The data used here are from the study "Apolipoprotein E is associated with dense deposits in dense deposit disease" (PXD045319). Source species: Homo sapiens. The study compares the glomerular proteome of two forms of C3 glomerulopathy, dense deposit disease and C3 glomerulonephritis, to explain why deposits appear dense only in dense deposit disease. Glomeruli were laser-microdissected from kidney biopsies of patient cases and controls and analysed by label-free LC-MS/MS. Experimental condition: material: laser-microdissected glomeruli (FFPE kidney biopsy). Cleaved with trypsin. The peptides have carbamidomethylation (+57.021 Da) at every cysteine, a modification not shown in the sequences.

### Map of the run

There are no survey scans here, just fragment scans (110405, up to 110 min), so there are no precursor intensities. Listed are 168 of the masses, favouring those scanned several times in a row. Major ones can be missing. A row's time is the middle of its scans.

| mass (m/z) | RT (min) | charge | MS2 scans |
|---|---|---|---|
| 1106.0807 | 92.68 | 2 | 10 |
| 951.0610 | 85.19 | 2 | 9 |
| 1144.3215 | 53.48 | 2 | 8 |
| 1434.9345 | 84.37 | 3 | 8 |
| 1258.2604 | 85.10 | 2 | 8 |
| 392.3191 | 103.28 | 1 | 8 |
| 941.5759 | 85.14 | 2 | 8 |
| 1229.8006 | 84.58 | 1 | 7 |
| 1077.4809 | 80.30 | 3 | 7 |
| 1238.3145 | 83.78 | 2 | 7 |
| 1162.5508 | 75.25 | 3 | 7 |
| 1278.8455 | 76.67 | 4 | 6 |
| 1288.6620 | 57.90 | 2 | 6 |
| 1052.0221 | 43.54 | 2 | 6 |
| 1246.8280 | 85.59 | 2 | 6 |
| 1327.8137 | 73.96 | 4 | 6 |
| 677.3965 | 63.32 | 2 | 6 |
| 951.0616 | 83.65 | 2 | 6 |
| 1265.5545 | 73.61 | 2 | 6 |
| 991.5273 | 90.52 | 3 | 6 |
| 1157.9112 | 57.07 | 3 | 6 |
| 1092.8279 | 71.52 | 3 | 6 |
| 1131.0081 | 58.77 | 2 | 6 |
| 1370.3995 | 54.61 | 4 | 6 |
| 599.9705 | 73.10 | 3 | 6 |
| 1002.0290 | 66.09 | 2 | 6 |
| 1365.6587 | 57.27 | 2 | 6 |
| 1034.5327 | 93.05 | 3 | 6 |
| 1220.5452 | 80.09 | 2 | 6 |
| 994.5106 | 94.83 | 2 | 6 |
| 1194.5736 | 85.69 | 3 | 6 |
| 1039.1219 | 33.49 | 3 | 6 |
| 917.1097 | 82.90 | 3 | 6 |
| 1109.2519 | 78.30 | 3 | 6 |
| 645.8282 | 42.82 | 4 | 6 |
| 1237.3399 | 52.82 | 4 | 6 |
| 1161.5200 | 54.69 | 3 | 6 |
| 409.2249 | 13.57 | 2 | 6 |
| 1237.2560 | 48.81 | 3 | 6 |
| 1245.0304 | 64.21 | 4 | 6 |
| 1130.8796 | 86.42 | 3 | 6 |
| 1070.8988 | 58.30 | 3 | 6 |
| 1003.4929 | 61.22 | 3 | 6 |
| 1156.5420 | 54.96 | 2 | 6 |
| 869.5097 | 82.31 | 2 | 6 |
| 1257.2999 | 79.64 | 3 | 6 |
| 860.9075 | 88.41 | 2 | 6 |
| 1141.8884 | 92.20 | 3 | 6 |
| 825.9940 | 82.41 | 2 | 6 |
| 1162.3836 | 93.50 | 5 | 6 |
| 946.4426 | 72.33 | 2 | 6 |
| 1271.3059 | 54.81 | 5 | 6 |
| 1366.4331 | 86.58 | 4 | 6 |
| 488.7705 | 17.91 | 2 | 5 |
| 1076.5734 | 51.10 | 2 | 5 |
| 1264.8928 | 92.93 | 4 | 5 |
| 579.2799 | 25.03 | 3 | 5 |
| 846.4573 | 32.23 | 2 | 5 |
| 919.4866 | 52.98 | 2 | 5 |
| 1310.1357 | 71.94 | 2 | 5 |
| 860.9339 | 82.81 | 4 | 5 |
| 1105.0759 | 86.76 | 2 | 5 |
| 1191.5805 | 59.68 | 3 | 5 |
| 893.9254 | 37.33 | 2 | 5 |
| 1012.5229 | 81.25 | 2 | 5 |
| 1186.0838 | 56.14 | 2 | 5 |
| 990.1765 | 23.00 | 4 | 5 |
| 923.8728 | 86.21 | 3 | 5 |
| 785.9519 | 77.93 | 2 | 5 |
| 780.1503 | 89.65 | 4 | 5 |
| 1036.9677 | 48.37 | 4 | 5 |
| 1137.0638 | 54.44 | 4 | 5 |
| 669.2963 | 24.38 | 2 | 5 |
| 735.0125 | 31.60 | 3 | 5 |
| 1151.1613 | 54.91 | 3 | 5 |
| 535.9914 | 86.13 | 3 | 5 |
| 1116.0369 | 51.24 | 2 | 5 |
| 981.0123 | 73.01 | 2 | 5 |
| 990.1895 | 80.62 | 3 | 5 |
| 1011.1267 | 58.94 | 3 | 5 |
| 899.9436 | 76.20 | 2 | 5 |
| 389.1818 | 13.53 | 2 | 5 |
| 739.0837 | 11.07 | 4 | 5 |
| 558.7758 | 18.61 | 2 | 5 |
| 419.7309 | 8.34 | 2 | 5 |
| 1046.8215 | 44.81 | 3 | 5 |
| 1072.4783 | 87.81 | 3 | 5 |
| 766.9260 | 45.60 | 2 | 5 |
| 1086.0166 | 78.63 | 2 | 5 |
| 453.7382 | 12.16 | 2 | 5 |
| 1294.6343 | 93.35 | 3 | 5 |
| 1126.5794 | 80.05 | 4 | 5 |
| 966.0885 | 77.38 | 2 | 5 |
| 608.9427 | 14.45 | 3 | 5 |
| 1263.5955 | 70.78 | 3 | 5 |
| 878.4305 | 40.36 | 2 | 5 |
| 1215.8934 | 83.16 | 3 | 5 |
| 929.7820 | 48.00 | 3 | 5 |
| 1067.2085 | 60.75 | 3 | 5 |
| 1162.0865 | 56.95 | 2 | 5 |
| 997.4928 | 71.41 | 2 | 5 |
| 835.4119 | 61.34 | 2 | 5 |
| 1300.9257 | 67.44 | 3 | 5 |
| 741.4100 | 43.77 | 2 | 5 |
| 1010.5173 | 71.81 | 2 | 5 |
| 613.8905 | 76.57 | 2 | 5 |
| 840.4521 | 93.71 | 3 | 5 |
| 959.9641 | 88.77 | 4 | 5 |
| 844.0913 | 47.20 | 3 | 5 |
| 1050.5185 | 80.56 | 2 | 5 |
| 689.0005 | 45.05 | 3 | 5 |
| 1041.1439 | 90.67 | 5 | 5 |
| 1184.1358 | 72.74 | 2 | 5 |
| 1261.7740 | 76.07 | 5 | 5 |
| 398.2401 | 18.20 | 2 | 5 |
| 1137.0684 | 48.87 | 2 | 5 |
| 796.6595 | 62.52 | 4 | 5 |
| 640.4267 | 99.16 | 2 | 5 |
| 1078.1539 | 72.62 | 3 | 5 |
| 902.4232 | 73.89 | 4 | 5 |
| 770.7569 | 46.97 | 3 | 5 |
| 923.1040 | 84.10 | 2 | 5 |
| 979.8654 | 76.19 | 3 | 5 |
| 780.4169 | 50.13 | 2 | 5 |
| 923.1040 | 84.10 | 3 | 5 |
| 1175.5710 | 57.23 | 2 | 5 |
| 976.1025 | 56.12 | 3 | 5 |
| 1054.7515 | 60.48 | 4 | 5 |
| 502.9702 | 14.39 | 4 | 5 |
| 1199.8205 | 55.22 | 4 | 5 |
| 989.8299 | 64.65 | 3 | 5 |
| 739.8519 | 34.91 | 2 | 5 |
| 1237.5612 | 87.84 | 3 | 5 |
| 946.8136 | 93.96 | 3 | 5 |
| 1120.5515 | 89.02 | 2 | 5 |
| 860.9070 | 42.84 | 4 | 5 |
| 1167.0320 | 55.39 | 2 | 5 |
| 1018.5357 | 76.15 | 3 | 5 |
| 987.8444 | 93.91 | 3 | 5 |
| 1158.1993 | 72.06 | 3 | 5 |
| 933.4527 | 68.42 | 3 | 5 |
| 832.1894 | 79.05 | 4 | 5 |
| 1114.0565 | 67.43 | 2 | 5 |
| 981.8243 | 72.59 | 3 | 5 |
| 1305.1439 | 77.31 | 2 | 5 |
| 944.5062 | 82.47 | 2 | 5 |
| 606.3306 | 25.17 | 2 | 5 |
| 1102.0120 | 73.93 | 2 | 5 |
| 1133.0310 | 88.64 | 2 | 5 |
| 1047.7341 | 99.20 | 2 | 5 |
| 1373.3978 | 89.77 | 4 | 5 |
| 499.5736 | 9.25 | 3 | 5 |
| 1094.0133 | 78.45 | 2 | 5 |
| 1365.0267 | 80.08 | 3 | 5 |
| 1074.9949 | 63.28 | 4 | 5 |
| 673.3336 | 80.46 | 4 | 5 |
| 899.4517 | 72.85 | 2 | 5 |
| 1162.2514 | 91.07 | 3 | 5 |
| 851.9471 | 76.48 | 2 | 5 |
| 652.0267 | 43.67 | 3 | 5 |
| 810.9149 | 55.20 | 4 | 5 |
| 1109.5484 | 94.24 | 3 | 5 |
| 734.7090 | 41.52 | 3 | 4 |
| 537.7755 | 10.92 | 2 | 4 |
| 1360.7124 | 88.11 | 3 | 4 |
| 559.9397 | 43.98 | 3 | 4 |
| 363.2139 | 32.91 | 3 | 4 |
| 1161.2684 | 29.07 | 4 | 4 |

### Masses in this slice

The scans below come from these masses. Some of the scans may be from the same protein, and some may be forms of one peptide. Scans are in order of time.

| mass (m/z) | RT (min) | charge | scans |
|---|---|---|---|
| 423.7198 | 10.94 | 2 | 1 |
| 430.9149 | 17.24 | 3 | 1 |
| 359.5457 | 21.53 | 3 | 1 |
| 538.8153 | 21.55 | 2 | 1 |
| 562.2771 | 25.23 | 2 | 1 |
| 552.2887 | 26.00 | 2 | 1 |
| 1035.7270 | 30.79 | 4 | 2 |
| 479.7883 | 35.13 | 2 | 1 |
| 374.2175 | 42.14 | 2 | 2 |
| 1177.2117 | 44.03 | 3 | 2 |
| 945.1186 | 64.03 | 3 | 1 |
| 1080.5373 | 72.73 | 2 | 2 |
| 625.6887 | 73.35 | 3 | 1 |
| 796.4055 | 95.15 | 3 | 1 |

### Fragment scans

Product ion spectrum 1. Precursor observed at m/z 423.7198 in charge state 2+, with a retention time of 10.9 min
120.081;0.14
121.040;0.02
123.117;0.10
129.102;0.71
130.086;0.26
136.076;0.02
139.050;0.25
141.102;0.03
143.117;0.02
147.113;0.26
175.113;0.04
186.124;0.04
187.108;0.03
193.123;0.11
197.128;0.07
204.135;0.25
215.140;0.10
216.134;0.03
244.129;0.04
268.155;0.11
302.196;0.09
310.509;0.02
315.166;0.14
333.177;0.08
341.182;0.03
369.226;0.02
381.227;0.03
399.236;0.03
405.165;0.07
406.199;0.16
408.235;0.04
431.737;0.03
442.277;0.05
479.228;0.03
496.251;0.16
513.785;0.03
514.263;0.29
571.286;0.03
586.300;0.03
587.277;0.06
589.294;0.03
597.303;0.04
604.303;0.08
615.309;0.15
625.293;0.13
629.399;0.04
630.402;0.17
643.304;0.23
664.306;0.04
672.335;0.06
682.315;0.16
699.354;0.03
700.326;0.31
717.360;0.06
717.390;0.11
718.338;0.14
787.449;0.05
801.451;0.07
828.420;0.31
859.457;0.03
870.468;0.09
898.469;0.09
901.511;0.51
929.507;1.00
Proposed peptides:
1) KSPNDTGK 90%
Protein: Probable G-protein coupled receptor 179 (GPR179, Q6PRD1)
Identified fragments: 147.113 [y1], 204.135 [y2], 718.338 [y7], 216.134 [b2], 643.304 [b6], 700.326 [b7], 129.102 [y1-18], 130.086 [y1-17], 186.124 [y2-18], 187.108 [y2-17], 625.293 [b6-18], 682.315 [b7-18], 615.309 [a6], 672.335 [a7]

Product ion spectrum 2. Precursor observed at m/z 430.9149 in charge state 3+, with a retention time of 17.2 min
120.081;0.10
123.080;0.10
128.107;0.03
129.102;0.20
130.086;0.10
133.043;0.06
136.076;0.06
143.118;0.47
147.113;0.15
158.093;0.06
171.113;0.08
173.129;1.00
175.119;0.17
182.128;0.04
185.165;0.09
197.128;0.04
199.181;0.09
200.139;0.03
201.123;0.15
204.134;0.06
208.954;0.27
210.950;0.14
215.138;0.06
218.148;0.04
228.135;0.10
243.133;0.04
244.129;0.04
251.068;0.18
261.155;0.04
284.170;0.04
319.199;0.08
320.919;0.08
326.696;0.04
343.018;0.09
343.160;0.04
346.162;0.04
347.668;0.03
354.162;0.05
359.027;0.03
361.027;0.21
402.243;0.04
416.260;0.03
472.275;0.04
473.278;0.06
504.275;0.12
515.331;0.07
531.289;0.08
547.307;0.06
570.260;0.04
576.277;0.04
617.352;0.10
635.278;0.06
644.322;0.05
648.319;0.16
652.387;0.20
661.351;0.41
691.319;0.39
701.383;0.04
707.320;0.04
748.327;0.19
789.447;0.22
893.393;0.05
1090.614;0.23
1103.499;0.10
Proposed peptides:
1) TVSTLHHVLQR 99%
Protein: Pyridoxal kinase (PDXK, O00764)
Identified fragments: 175.119 [y1], 416.260 [y3], 515.331 [y4], 652.387 [y5], 326.696 [y5^2], 789.447 [y6], 1090.614 [y9], 201.123 [b2], 158.093 [y1-17], 173.129 [a2]

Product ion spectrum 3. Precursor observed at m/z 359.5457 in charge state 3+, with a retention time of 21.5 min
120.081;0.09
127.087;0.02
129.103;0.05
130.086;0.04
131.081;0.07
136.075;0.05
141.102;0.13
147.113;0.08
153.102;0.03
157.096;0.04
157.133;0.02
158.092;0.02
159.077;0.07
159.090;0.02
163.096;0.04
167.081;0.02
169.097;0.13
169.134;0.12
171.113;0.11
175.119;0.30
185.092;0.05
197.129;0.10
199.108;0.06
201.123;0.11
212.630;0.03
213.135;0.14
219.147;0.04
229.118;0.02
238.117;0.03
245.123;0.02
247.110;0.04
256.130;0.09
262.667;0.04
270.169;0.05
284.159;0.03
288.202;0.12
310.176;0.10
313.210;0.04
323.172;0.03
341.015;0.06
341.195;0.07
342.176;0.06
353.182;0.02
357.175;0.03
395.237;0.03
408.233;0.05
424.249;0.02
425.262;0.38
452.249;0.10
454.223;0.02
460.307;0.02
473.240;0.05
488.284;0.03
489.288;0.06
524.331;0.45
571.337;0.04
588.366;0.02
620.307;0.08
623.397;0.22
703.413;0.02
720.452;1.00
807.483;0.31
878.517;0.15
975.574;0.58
Proposed peptides:
1) TPASPVVHIR 99%
Protein: Heterogeneous nuclear ribonucleoprotein L (HNRNPL, P14866)
Identified fragments: 175.119 [y1], 288.202 [y2], 425.262 [y3], 213.135 [y3^2], 524.331 [y4], 262.667 [y4^2], 623.397 [y5], 720.452 [y6], 807.483 [y7], 878.517 [y8], 975.574 [y9], 488.284 [y9^2], 199.108 [b2], 357.175 [b4], 454.223 [b5], 158.092 [y1-17], 408.233 [y3-17], 395.237 [y7-18^2], 171.113 [a2], 131.081 [int AS-28], 141.102 [int PA-28], 157.096 [int SP-28], 159.077 [int AS], 167.081 [int SP-18], 169.097 [int PA], 169.134 [int PV-28], 185.092 [int SP], 197.129 [int PV], 238.117 [int PAS-18], 256.130 [int PAS], 284.159 [int SPV], 353.182 [int PASP], 452.249 [int PASPV]

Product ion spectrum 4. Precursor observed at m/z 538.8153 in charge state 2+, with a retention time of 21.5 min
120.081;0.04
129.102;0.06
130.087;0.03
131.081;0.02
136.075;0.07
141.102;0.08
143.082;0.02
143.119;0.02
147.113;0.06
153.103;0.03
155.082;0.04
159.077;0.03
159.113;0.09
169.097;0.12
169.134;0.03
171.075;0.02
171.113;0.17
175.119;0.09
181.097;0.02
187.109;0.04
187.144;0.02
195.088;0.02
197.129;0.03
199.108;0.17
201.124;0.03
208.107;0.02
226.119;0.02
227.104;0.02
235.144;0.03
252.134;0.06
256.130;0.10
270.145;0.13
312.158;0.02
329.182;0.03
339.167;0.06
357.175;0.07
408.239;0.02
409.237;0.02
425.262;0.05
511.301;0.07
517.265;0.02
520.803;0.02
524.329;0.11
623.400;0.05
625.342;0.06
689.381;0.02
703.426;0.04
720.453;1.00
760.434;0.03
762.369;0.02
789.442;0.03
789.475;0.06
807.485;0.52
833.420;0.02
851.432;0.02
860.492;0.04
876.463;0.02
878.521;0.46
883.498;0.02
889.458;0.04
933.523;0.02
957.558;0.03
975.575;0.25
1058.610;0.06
The same neutral mass as scan 3, at another charge and at about the same time. The peaks in common include that scan's y1, y3, y4, y5, y6, y7, y8 and y9.
Proposed peptides:
1) TPASPVVHIR 99%
Protein: Heterogeneous nuclear ribonucleoprotein L (HNRNPL, P14866)
Identified fragments: 175.119 [y1], 425.262 [y3], 524.329 [y4], 623.400 [y5], 720.453 [y6], 807.485 [y7], 878.521 [y8], 975.575 [y9], 199.108 [b2], 270.145 [b3], 357.175 [b4], 408.239 [y3-17], 703.426 [y6-17], 789.475 [y7-18], 957.558 [y9-18], 181.097 [b2-18], 252.134 [b3-18], 339.167 [b4-18], 171.113 [a2], 329.182 [a4], 131.081 [int AS-28], 141.102 [int PA-28], 159.077 [int AS], 169.097 [int PA], 169.134 [int PV-28], 197.129 [int PV], 256.130 [int PAS]

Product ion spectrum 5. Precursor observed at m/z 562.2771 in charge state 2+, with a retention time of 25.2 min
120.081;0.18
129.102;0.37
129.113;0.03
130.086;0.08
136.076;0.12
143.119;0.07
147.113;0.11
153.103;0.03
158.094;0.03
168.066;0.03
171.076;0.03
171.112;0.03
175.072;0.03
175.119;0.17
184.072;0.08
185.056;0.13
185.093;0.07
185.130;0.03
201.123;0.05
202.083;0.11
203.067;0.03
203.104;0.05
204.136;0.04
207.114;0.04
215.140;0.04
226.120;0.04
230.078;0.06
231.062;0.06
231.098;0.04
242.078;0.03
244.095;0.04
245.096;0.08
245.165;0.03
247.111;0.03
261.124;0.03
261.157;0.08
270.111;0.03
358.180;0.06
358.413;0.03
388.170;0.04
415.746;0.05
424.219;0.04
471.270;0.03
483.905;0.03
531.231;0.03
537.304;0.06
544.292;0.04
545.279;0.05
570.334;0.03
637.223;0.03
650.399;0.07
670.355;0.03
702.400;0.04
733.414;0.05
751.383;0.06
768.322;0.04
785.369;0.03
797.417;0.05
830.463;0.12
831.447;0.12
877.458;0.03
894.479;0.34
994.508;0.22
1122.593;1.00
Proposed peptides:
1) NDPM(ox)LLYNK 99%
Protein: Neprilysin (MME, P08473)
Identified fragments: 147.113 [y1], 261.157 [y2], 424.219 [y3], 537.304 [y4], 650.399 [y5], 797.417 [y6], 894.479 [y7], 230.078 [b2], 129.102 [y1-18], 130.086 [y1-17], 877.458 [y7-17], 202.083 [a2], 358.180 [int PM(ox)L], 136.076 [Imm-Y]

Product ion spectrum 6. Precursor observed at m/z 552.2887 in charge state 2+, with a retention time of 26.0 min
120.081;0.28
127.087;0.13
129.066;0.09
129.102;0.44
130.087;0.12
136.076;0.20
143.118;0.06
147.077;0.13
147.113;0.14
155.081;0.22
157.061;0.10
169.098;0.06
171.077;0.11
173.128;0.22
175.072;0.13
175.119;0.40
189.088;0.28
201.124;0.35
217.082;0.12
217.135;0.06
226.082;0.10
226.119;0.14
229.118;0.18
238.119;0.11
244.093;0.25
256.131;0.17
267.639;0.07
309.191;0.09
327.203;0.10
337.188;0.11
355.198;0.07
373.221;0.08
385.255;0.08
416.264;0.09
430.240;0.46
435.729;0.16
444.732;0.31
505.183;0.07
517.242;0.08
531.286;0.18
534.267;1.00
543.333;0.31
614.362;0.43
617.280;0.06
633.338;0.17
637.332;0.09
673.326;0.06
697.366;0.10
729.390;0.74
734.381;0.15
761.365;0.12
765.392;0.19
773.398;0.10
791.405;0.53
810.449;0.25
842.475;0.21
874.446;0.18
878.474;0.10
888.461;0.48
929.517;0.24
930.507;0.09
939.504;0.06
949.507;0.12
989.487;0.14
Proposed peptides:
1) SSSLDALGPTR 99%
Protein: Uncharacterized protein C1orf198 (C1orf198, Q9H425)
Identified fragments: 175.119 [y1], 373.221 [y3], 430.240 [y4], 543.333 [y5], 614.362 [y6], 729.390 [y7], 842.475 [y8], 175.072 [b2], 157.061 [b2-18], 244.093 [b3-18], 147.077 [a2], 238.119 [int GPT-18], 256.131 [int GPT]

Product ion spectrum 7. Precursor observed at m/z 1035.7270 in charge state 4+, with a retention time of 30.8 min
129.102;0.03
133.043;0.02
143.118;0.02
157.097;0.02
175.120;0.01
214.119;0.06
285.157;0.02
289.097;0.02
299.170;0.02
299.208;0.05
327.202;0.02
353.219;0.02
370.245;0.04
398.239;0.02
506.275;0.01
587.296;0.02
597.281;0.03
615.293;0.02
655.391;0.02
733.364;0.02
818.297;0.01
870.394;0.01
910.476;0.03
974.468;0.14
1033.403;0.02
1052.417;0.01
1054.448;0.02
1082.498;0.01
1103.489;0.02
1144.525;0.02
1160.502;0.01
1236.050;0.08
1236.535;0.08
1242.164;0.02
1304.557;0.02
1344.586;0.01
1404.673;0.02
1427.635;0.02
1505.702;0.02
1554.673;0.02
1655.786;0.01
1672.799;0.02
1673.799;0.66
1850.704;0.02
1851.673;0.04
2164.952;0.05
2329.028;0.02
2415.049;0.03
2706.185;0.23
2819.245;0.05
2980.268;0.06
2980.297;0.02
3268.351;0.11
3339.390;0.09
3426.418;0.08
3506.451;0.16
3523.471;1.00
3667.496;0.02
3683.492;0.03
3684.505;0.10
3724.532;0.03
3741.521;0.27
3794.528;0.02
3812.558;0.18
Proposed peptides:
1) QLESTEFNKSNLEVVDTSTFGPESNILENAICDVPDQ 60%
Protein: PHD finger protein 3 (PHF3, Q92576), if the peptide is right
Identified fragments: 1160.502 [y10], 133.043 [Imm-C(cam)]

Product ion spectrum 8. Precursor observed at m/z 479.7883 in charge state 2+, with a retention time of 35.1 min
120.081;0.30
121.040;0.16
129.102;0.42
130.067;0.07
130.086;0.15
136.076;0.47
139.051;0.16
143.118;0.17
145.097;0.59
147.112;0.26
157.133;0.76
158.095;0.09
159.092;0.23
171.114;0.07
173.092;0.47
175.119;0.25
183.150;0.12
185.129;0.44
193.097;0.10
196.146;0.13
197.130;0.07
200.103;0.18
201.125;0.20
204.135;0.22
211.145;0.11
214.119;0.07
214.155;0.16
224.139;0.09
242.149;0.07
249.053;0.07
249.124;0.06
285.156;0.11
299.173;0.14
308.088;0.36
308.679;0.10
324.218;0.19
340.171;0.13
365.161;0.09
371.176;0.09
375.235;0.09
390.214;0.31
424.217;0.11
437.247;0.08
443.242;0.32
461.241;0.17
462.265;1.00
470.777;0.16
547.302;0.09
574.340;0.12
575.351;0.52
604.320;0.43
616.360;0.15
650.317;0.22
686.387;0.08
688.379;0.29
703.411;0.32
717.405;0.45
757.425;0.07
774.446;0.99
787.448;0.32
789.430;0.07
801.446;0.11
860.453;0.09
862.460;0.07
Proposed peptides:
1) ALAQLSLSR 99%
Protein: Nicotinate phosphoribosyltransferase (NAPRT, Q6XQN6)
Identified fragments: 175.119 [y1], 375.235 [y3], 462.265 [y4], 575.351 [y5], 703.411 [y6], 774.446 [y7], 185.129 [b2], 158.095 [y1-17], 686.387 [y6-17], 757.425 [y7-17], 157.133 [a2], 470.777 [p-18^2]

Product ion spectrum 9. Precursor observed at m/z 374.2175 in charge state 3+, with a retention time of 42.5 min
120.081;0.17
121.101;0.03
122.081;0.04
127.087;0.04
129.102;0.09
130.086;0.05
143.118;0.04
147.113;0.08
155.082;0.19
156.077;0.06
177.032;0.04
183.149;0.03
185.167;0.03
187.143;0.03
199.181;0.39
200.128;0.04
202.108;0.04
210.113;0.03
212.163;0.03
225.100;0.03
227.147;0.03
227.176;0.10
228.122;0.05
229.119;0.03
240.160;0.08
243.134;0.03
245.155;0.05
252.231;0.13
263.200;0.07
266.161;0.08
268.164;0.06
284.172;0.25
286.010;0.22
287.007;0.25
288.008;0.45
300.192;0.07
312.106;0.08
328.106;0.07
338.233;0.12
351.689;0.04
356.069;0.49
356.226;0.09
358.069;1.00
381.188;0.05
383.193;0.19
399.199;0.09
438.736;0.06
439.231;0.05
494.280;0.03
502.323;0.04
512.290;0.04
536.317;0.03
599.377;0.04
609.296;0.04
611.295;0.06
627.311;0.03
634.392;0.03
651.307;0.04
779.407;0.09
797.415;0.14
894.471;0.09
Proposed peptides:
1) LLPGLDLN(deam)HK 99%
Protein: Neprilysin (MME, P08473)
Identified fragments: 147.113 [y1], 284.172 [y2], 399.199 [y3], 627.311 [y5], 797.415 [y7], 894.471 [y8], 227.176 [b2], 129.102 [y1-18], 130.086 [y1-17], 266.161 [y2-18], 381.188 [y3-18], 609.296 [y5-18], 779.407 [y7-18], 438.736 [y8-18^2], 199.181 [a2], 268.164 [int LPG], 383.193 [int PGLD]

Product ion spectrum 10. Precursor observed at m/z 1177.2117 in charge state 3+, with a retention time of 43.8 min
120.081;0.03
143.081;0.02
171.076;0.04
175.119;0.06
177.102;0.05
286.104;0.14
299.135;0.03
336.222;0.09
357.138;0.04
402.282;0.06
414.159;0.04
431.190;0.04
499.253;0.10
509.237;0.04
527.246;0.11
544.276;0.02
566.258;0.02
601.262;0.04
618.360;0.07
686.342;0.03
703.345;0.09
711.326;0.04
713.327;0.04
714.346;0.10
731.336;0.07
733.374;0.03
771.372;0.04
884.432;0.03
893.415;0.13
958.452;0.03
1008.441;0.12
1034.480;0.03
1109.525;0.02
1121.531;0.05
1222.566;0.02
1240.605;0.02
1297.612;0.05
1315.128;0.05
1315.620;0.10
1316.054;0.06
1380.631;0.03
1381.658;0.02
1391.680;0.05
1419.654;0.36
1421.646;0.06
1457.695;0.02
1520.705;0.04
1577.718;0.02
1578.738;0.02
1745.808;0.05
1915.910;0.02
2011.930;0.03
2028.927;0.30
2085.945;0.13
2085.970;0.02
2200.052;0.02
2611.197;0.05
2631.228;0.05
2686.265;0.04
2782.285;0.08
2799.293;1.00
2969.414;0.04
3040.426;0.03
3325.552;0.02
Proposed peptides:
1) CCELLLFNRAQLGIADENGWQEIHQACQR 15%
2) AADICPLDVEEN(deam)LTAGKAEICPWEVGAGAGEER at M+1 10%
3) AADICPLDVEENLTAGKAEICPWEVGAGAGEER at M+2 5%
Identified fragments under the best match: 175.119 [y1], 2011.930 [y17], 1240.605 [y21^2], 1297.612 [y22^2], 703.345 [b11^2], 771.372 [b6-18], 120.081 [Imm-F]

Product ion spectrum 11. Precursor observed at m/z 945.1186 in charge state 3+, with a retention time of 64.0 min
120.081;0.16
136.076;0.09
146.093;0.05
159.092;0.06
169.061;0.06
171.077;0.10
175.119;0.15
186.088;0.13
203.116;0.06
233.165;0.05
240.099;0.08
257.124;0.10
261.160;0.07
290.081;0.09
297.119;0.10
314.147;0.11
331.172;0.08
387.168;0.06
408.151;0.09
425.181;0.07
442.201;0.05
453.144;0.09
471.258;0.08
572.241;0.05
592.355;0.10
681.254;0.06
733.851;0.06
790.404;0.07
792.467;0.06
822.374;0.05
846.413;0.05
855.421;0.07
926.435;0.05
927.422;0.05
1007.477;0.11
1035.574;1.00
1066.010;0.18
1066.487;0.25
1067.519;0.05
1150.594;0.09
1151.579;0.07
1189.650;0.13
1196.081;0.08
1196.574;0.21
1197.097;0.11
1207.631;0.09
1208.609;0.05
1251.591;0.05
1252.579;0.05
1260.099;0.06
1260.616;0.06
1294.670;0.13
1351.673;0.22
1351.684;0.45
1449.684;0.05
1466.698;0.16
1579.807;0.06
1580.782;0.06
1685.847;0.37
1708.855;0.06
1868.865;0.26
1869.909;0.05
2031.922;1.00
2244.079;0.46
Proposed peptides:
1) ANQQFLVYCEIDGSGNGW(ox)TVFQKR 35%
Protein: Fibrinogen gamma chain (FGG, P02679), if the peptide is right
Identified fragments: 175.119 [y1], 1151.579 [y9], 1208.609 [y10], 1580.782 [y14], 855.421 [y15^2], 1066.487 [y18^2], 1196.574 [y20^2], 1260.616 [y21^2], 186.088 [b2], 314.147 [b3], 442.201 [b4], 1449.684 [y13-18], 846.413 [y15-18^2], 926.435 [y16-18^2], 1251.591 [y21-18^2], 169.061 [b2-17], 297.119 [b3-17], 425.181 [b4-17], 572.241 [b5-17], 453.144 [int YCE], 120.081 [Imm-F], 136.076 [Imm-Y], 159.092 [Imm-W]

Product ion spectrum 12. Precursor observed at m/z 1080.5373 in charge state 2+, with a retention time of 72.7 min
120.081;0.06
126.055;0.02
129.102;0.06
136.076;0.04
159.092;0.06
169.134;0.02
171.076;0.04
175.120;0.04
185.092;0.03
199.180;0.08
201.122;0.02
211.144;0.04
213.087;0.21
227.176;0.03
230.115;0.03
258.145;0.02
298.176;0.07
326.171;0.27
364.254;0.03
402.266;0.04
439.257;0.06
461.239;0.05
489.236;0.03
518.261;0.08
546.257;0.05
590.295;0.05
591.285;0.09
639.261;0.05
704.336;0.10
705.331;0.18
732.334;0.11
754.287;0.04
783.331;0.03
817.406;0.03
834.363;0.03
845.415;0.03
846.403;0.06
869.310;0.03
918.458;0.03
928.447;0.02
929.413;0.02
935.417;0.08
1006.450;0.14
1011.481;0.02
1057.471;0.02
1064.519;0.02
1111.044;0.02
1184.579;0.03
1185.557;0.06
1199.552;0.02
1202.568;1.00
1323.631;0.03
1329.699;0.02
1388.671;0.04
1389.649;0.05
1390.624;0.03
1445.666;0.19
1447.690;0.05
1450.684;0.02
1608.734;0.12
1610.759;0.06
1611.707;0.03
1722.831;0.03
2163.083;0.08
Proposed peptides:
1) LLPDIYGWPVATEN(deam)WEQK 75%
2) LLPDIYGWPVATENWEQ(deam)K 20%
Protein: Neprilysin (MME, P08473)
Identified fragments under the best match: 590.295 [y4], 705.331 [y5], 834.363 [y6], 935.417 [y7], 1006.450 [y8], 1202.568 [y10], 1388.671 [y11], 1445.666 [y12], 1608.734 [y13], 227.176 [b2], 439.257 [b4], 129.102 [y1-18], 258.145 [y2-17], 1184.579 [y10-18], 1185.557 [y10-17], 199.180 [a2], 185.092 [int PD-28], 211.144 [int LP], 213.087 [int PD], 326.171 [int LPD], 489.236 [int PDIY], 546.257 [int PDIYG], 732.334 [int PDIYGW], 136.076 [Imm-Y], 159.092 [Imm-W]

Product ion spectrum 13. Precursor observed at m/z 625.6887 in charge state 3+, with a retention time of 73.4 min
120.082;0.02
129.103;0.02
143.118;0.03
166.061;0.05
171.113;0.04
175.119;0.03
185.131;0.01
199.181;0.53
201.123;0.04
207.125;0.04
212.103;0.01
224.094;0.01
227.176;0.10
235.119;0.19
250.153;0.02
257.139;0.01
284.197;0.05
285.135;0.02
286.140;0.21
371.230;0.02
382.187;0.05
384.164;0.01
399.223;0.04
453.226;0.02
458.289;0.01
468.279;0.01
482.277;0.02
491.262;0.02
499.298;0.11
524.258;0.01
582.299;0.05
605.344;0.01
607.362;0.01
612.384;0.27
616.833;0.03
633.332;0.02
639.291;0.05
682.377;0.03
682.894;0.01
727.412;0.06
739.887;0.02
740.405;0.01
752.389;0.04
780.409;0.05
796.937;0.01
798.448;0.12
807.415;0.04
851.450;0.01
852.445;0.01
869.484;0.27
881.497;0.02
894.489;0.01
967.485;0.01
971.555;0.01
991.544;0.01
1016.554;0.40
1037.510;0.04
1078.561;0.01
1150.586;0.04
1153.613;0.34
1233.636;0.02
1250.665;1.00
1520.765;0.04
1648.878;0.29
Proposed peptides:
1) LIGLDIPHFAADLPLNR 99%
Protein: Receptor-type tyrosine-protein phosphatase O (PTPRO, Q16827)
Identified fragments: 175.119 [y1], 499.298 [y4], 250.153 [y4^2], 612.384 [y5], 727.412 [y6], 798.448 [y7], 869.484 [y8], 1016.554 [y9], 1153.613 [y10], 1250.665 [y11], 682.377 [y12^2], 739.887 [y13^2], 1648.878 [y15], 227.176 [b2], 284.197 [b3], 482.277 [y4-17], 1233.636 [y11-17], 616.833 [y11-18^2], 199.181 [a2], 143.118 [int IG-28], 171.113 [int IG], 207.125 [int PH-28], 235.119 [int PH], 257.139 [int HF-28], 285.135 [int HF], 286.140 [int GLD], 382.187 [int PHF], 399.223 [int IGLD], 453.226 [int PHFA], 524.258 [int PHFAA], 639.291 [int PHFAAD], 120.082 [Imm-F]

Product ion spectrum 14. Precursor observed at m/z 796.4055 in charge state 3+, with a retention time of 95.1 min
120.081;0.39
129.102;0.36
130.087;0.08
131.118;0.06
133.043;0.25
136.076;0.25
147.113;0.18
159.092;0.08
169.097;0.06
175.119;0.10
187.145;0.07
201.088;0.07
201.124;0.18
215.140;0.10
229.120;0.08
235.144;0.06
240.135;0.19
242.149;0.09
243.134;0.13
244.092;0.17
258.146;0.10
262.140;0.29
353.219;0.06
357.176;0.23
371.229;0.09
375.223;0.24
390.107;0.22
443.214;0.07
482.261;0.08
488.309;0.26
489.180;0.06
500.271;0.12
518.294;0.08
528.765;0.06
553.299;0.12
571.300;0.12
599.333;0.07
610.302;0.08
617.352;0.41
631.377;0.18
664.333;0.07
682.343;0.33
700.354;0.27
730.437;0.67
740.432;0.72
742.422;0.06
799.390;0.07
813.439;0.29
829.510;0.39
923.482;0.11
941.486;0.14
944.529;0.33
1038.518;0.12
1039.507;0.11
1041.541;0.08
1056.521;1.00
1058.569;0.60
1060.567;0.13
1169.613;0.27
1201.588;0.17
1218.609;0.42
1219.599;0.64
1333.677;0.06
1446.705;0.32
Proposed peptides:
1) EKIEAELQDICNDVLELLDK 99%
Protein: 14-3-3 protein beta/alpha (YWHAB, P31946)
Identified fragments: 147.113 [y1], 262.140 [y2], 375.223 [y3], 488.309 [y4], 617.352 [y5], 730.437 [y6], 829.510 [y7], 944.529 [y8], 1058.569 [y9], 1218.609 [y10], 1446.705 [y12], 258.146 [b2], 371.229 [b3], 500.271 [b4], 571.300 [b5], 700.354 [b6], 813.439 [b7], 941.486 [b8], 1056.521 [b9], 528.765 [b9^2], 1169.613 [b10], 129.102 [y1-18], 130.087 [y1-17], 599.333 [y5-18], 1041.541 [y9-17], 1201.588 [y10-17], 240.135 [b2-18], 353.219 [b3-18], 482.261 [b4-18], 553.299 [b5-18], 682.343 [b6-18], 923.482 [b8-18], 1038.518 [b9-18], 1039.507 [b9-17], 201.088 [int EA], 201.124 [int DI-28], 215.140 [int IE-28], 229.120 [int DI], 242.149 [int LQ], 243.134 [int IE], 244.092 [int QD], 357.176 [int LQD], 390.107 [int CND], 443.214 [int IEAE], 489.180 [int CNDV], 133.043 [Imm-C(cam)]

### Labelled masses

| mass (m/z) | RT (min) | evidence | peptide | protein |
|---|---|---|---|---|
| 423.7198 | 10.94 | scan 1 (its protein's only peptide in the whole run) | KSPNDTGK | GPR179 (rests on one peptide) |
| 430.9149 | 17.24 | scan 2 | TVSTLHHVLQR | PDXK |
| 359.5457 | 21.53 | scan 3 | TPASPVVHIR | HNRNPL |
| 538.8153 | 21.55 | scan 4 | TPASPVVHIR | HNRNPL |
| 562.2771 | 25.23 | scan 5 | NDPM(ox)LLYNK | MME |
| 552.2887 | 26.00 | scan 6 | SSSLDALGPTR | C1orf198 |
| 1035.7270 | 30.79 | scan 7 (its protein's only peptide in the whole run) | QLESTEFNKSNLEVVDTSTFGPESNILENAICDVPDQ (uncertain) | PHF3, if the peptide is right (rests on one peptide) |
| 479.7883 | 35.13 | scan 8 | ALAQLSLSR | NAPRT |
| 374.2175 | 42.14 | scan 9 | LLPGLDLN(deam)HK | MME |
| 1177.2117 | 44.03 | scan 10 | CCELLLFNRAQLGIADENGWQEIHQACQR (only a guess) | - |
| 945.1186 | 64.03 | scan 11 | ANQQFLVYCEIDGSGNGW(ox)TVFQKR (only a guess) | FGG, if the peptide is right |
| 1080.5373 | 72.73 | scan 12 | LLPDIYGWPVATEN(deam)WEQK (site uncertain) | MME |
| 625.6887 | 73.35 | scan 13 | LIGLDIPHFAADLPLNR | PTPRO |
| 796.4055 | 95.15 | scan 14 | EKIEAELQDICNDVLELLDK | YWHAB |

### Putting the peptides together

- Scans 5, 9 and 12: 3 peptides of Neprilysin (MME, P08473). These scans cover residues 160-177, 294-302 and 674-683 of its 750 residues.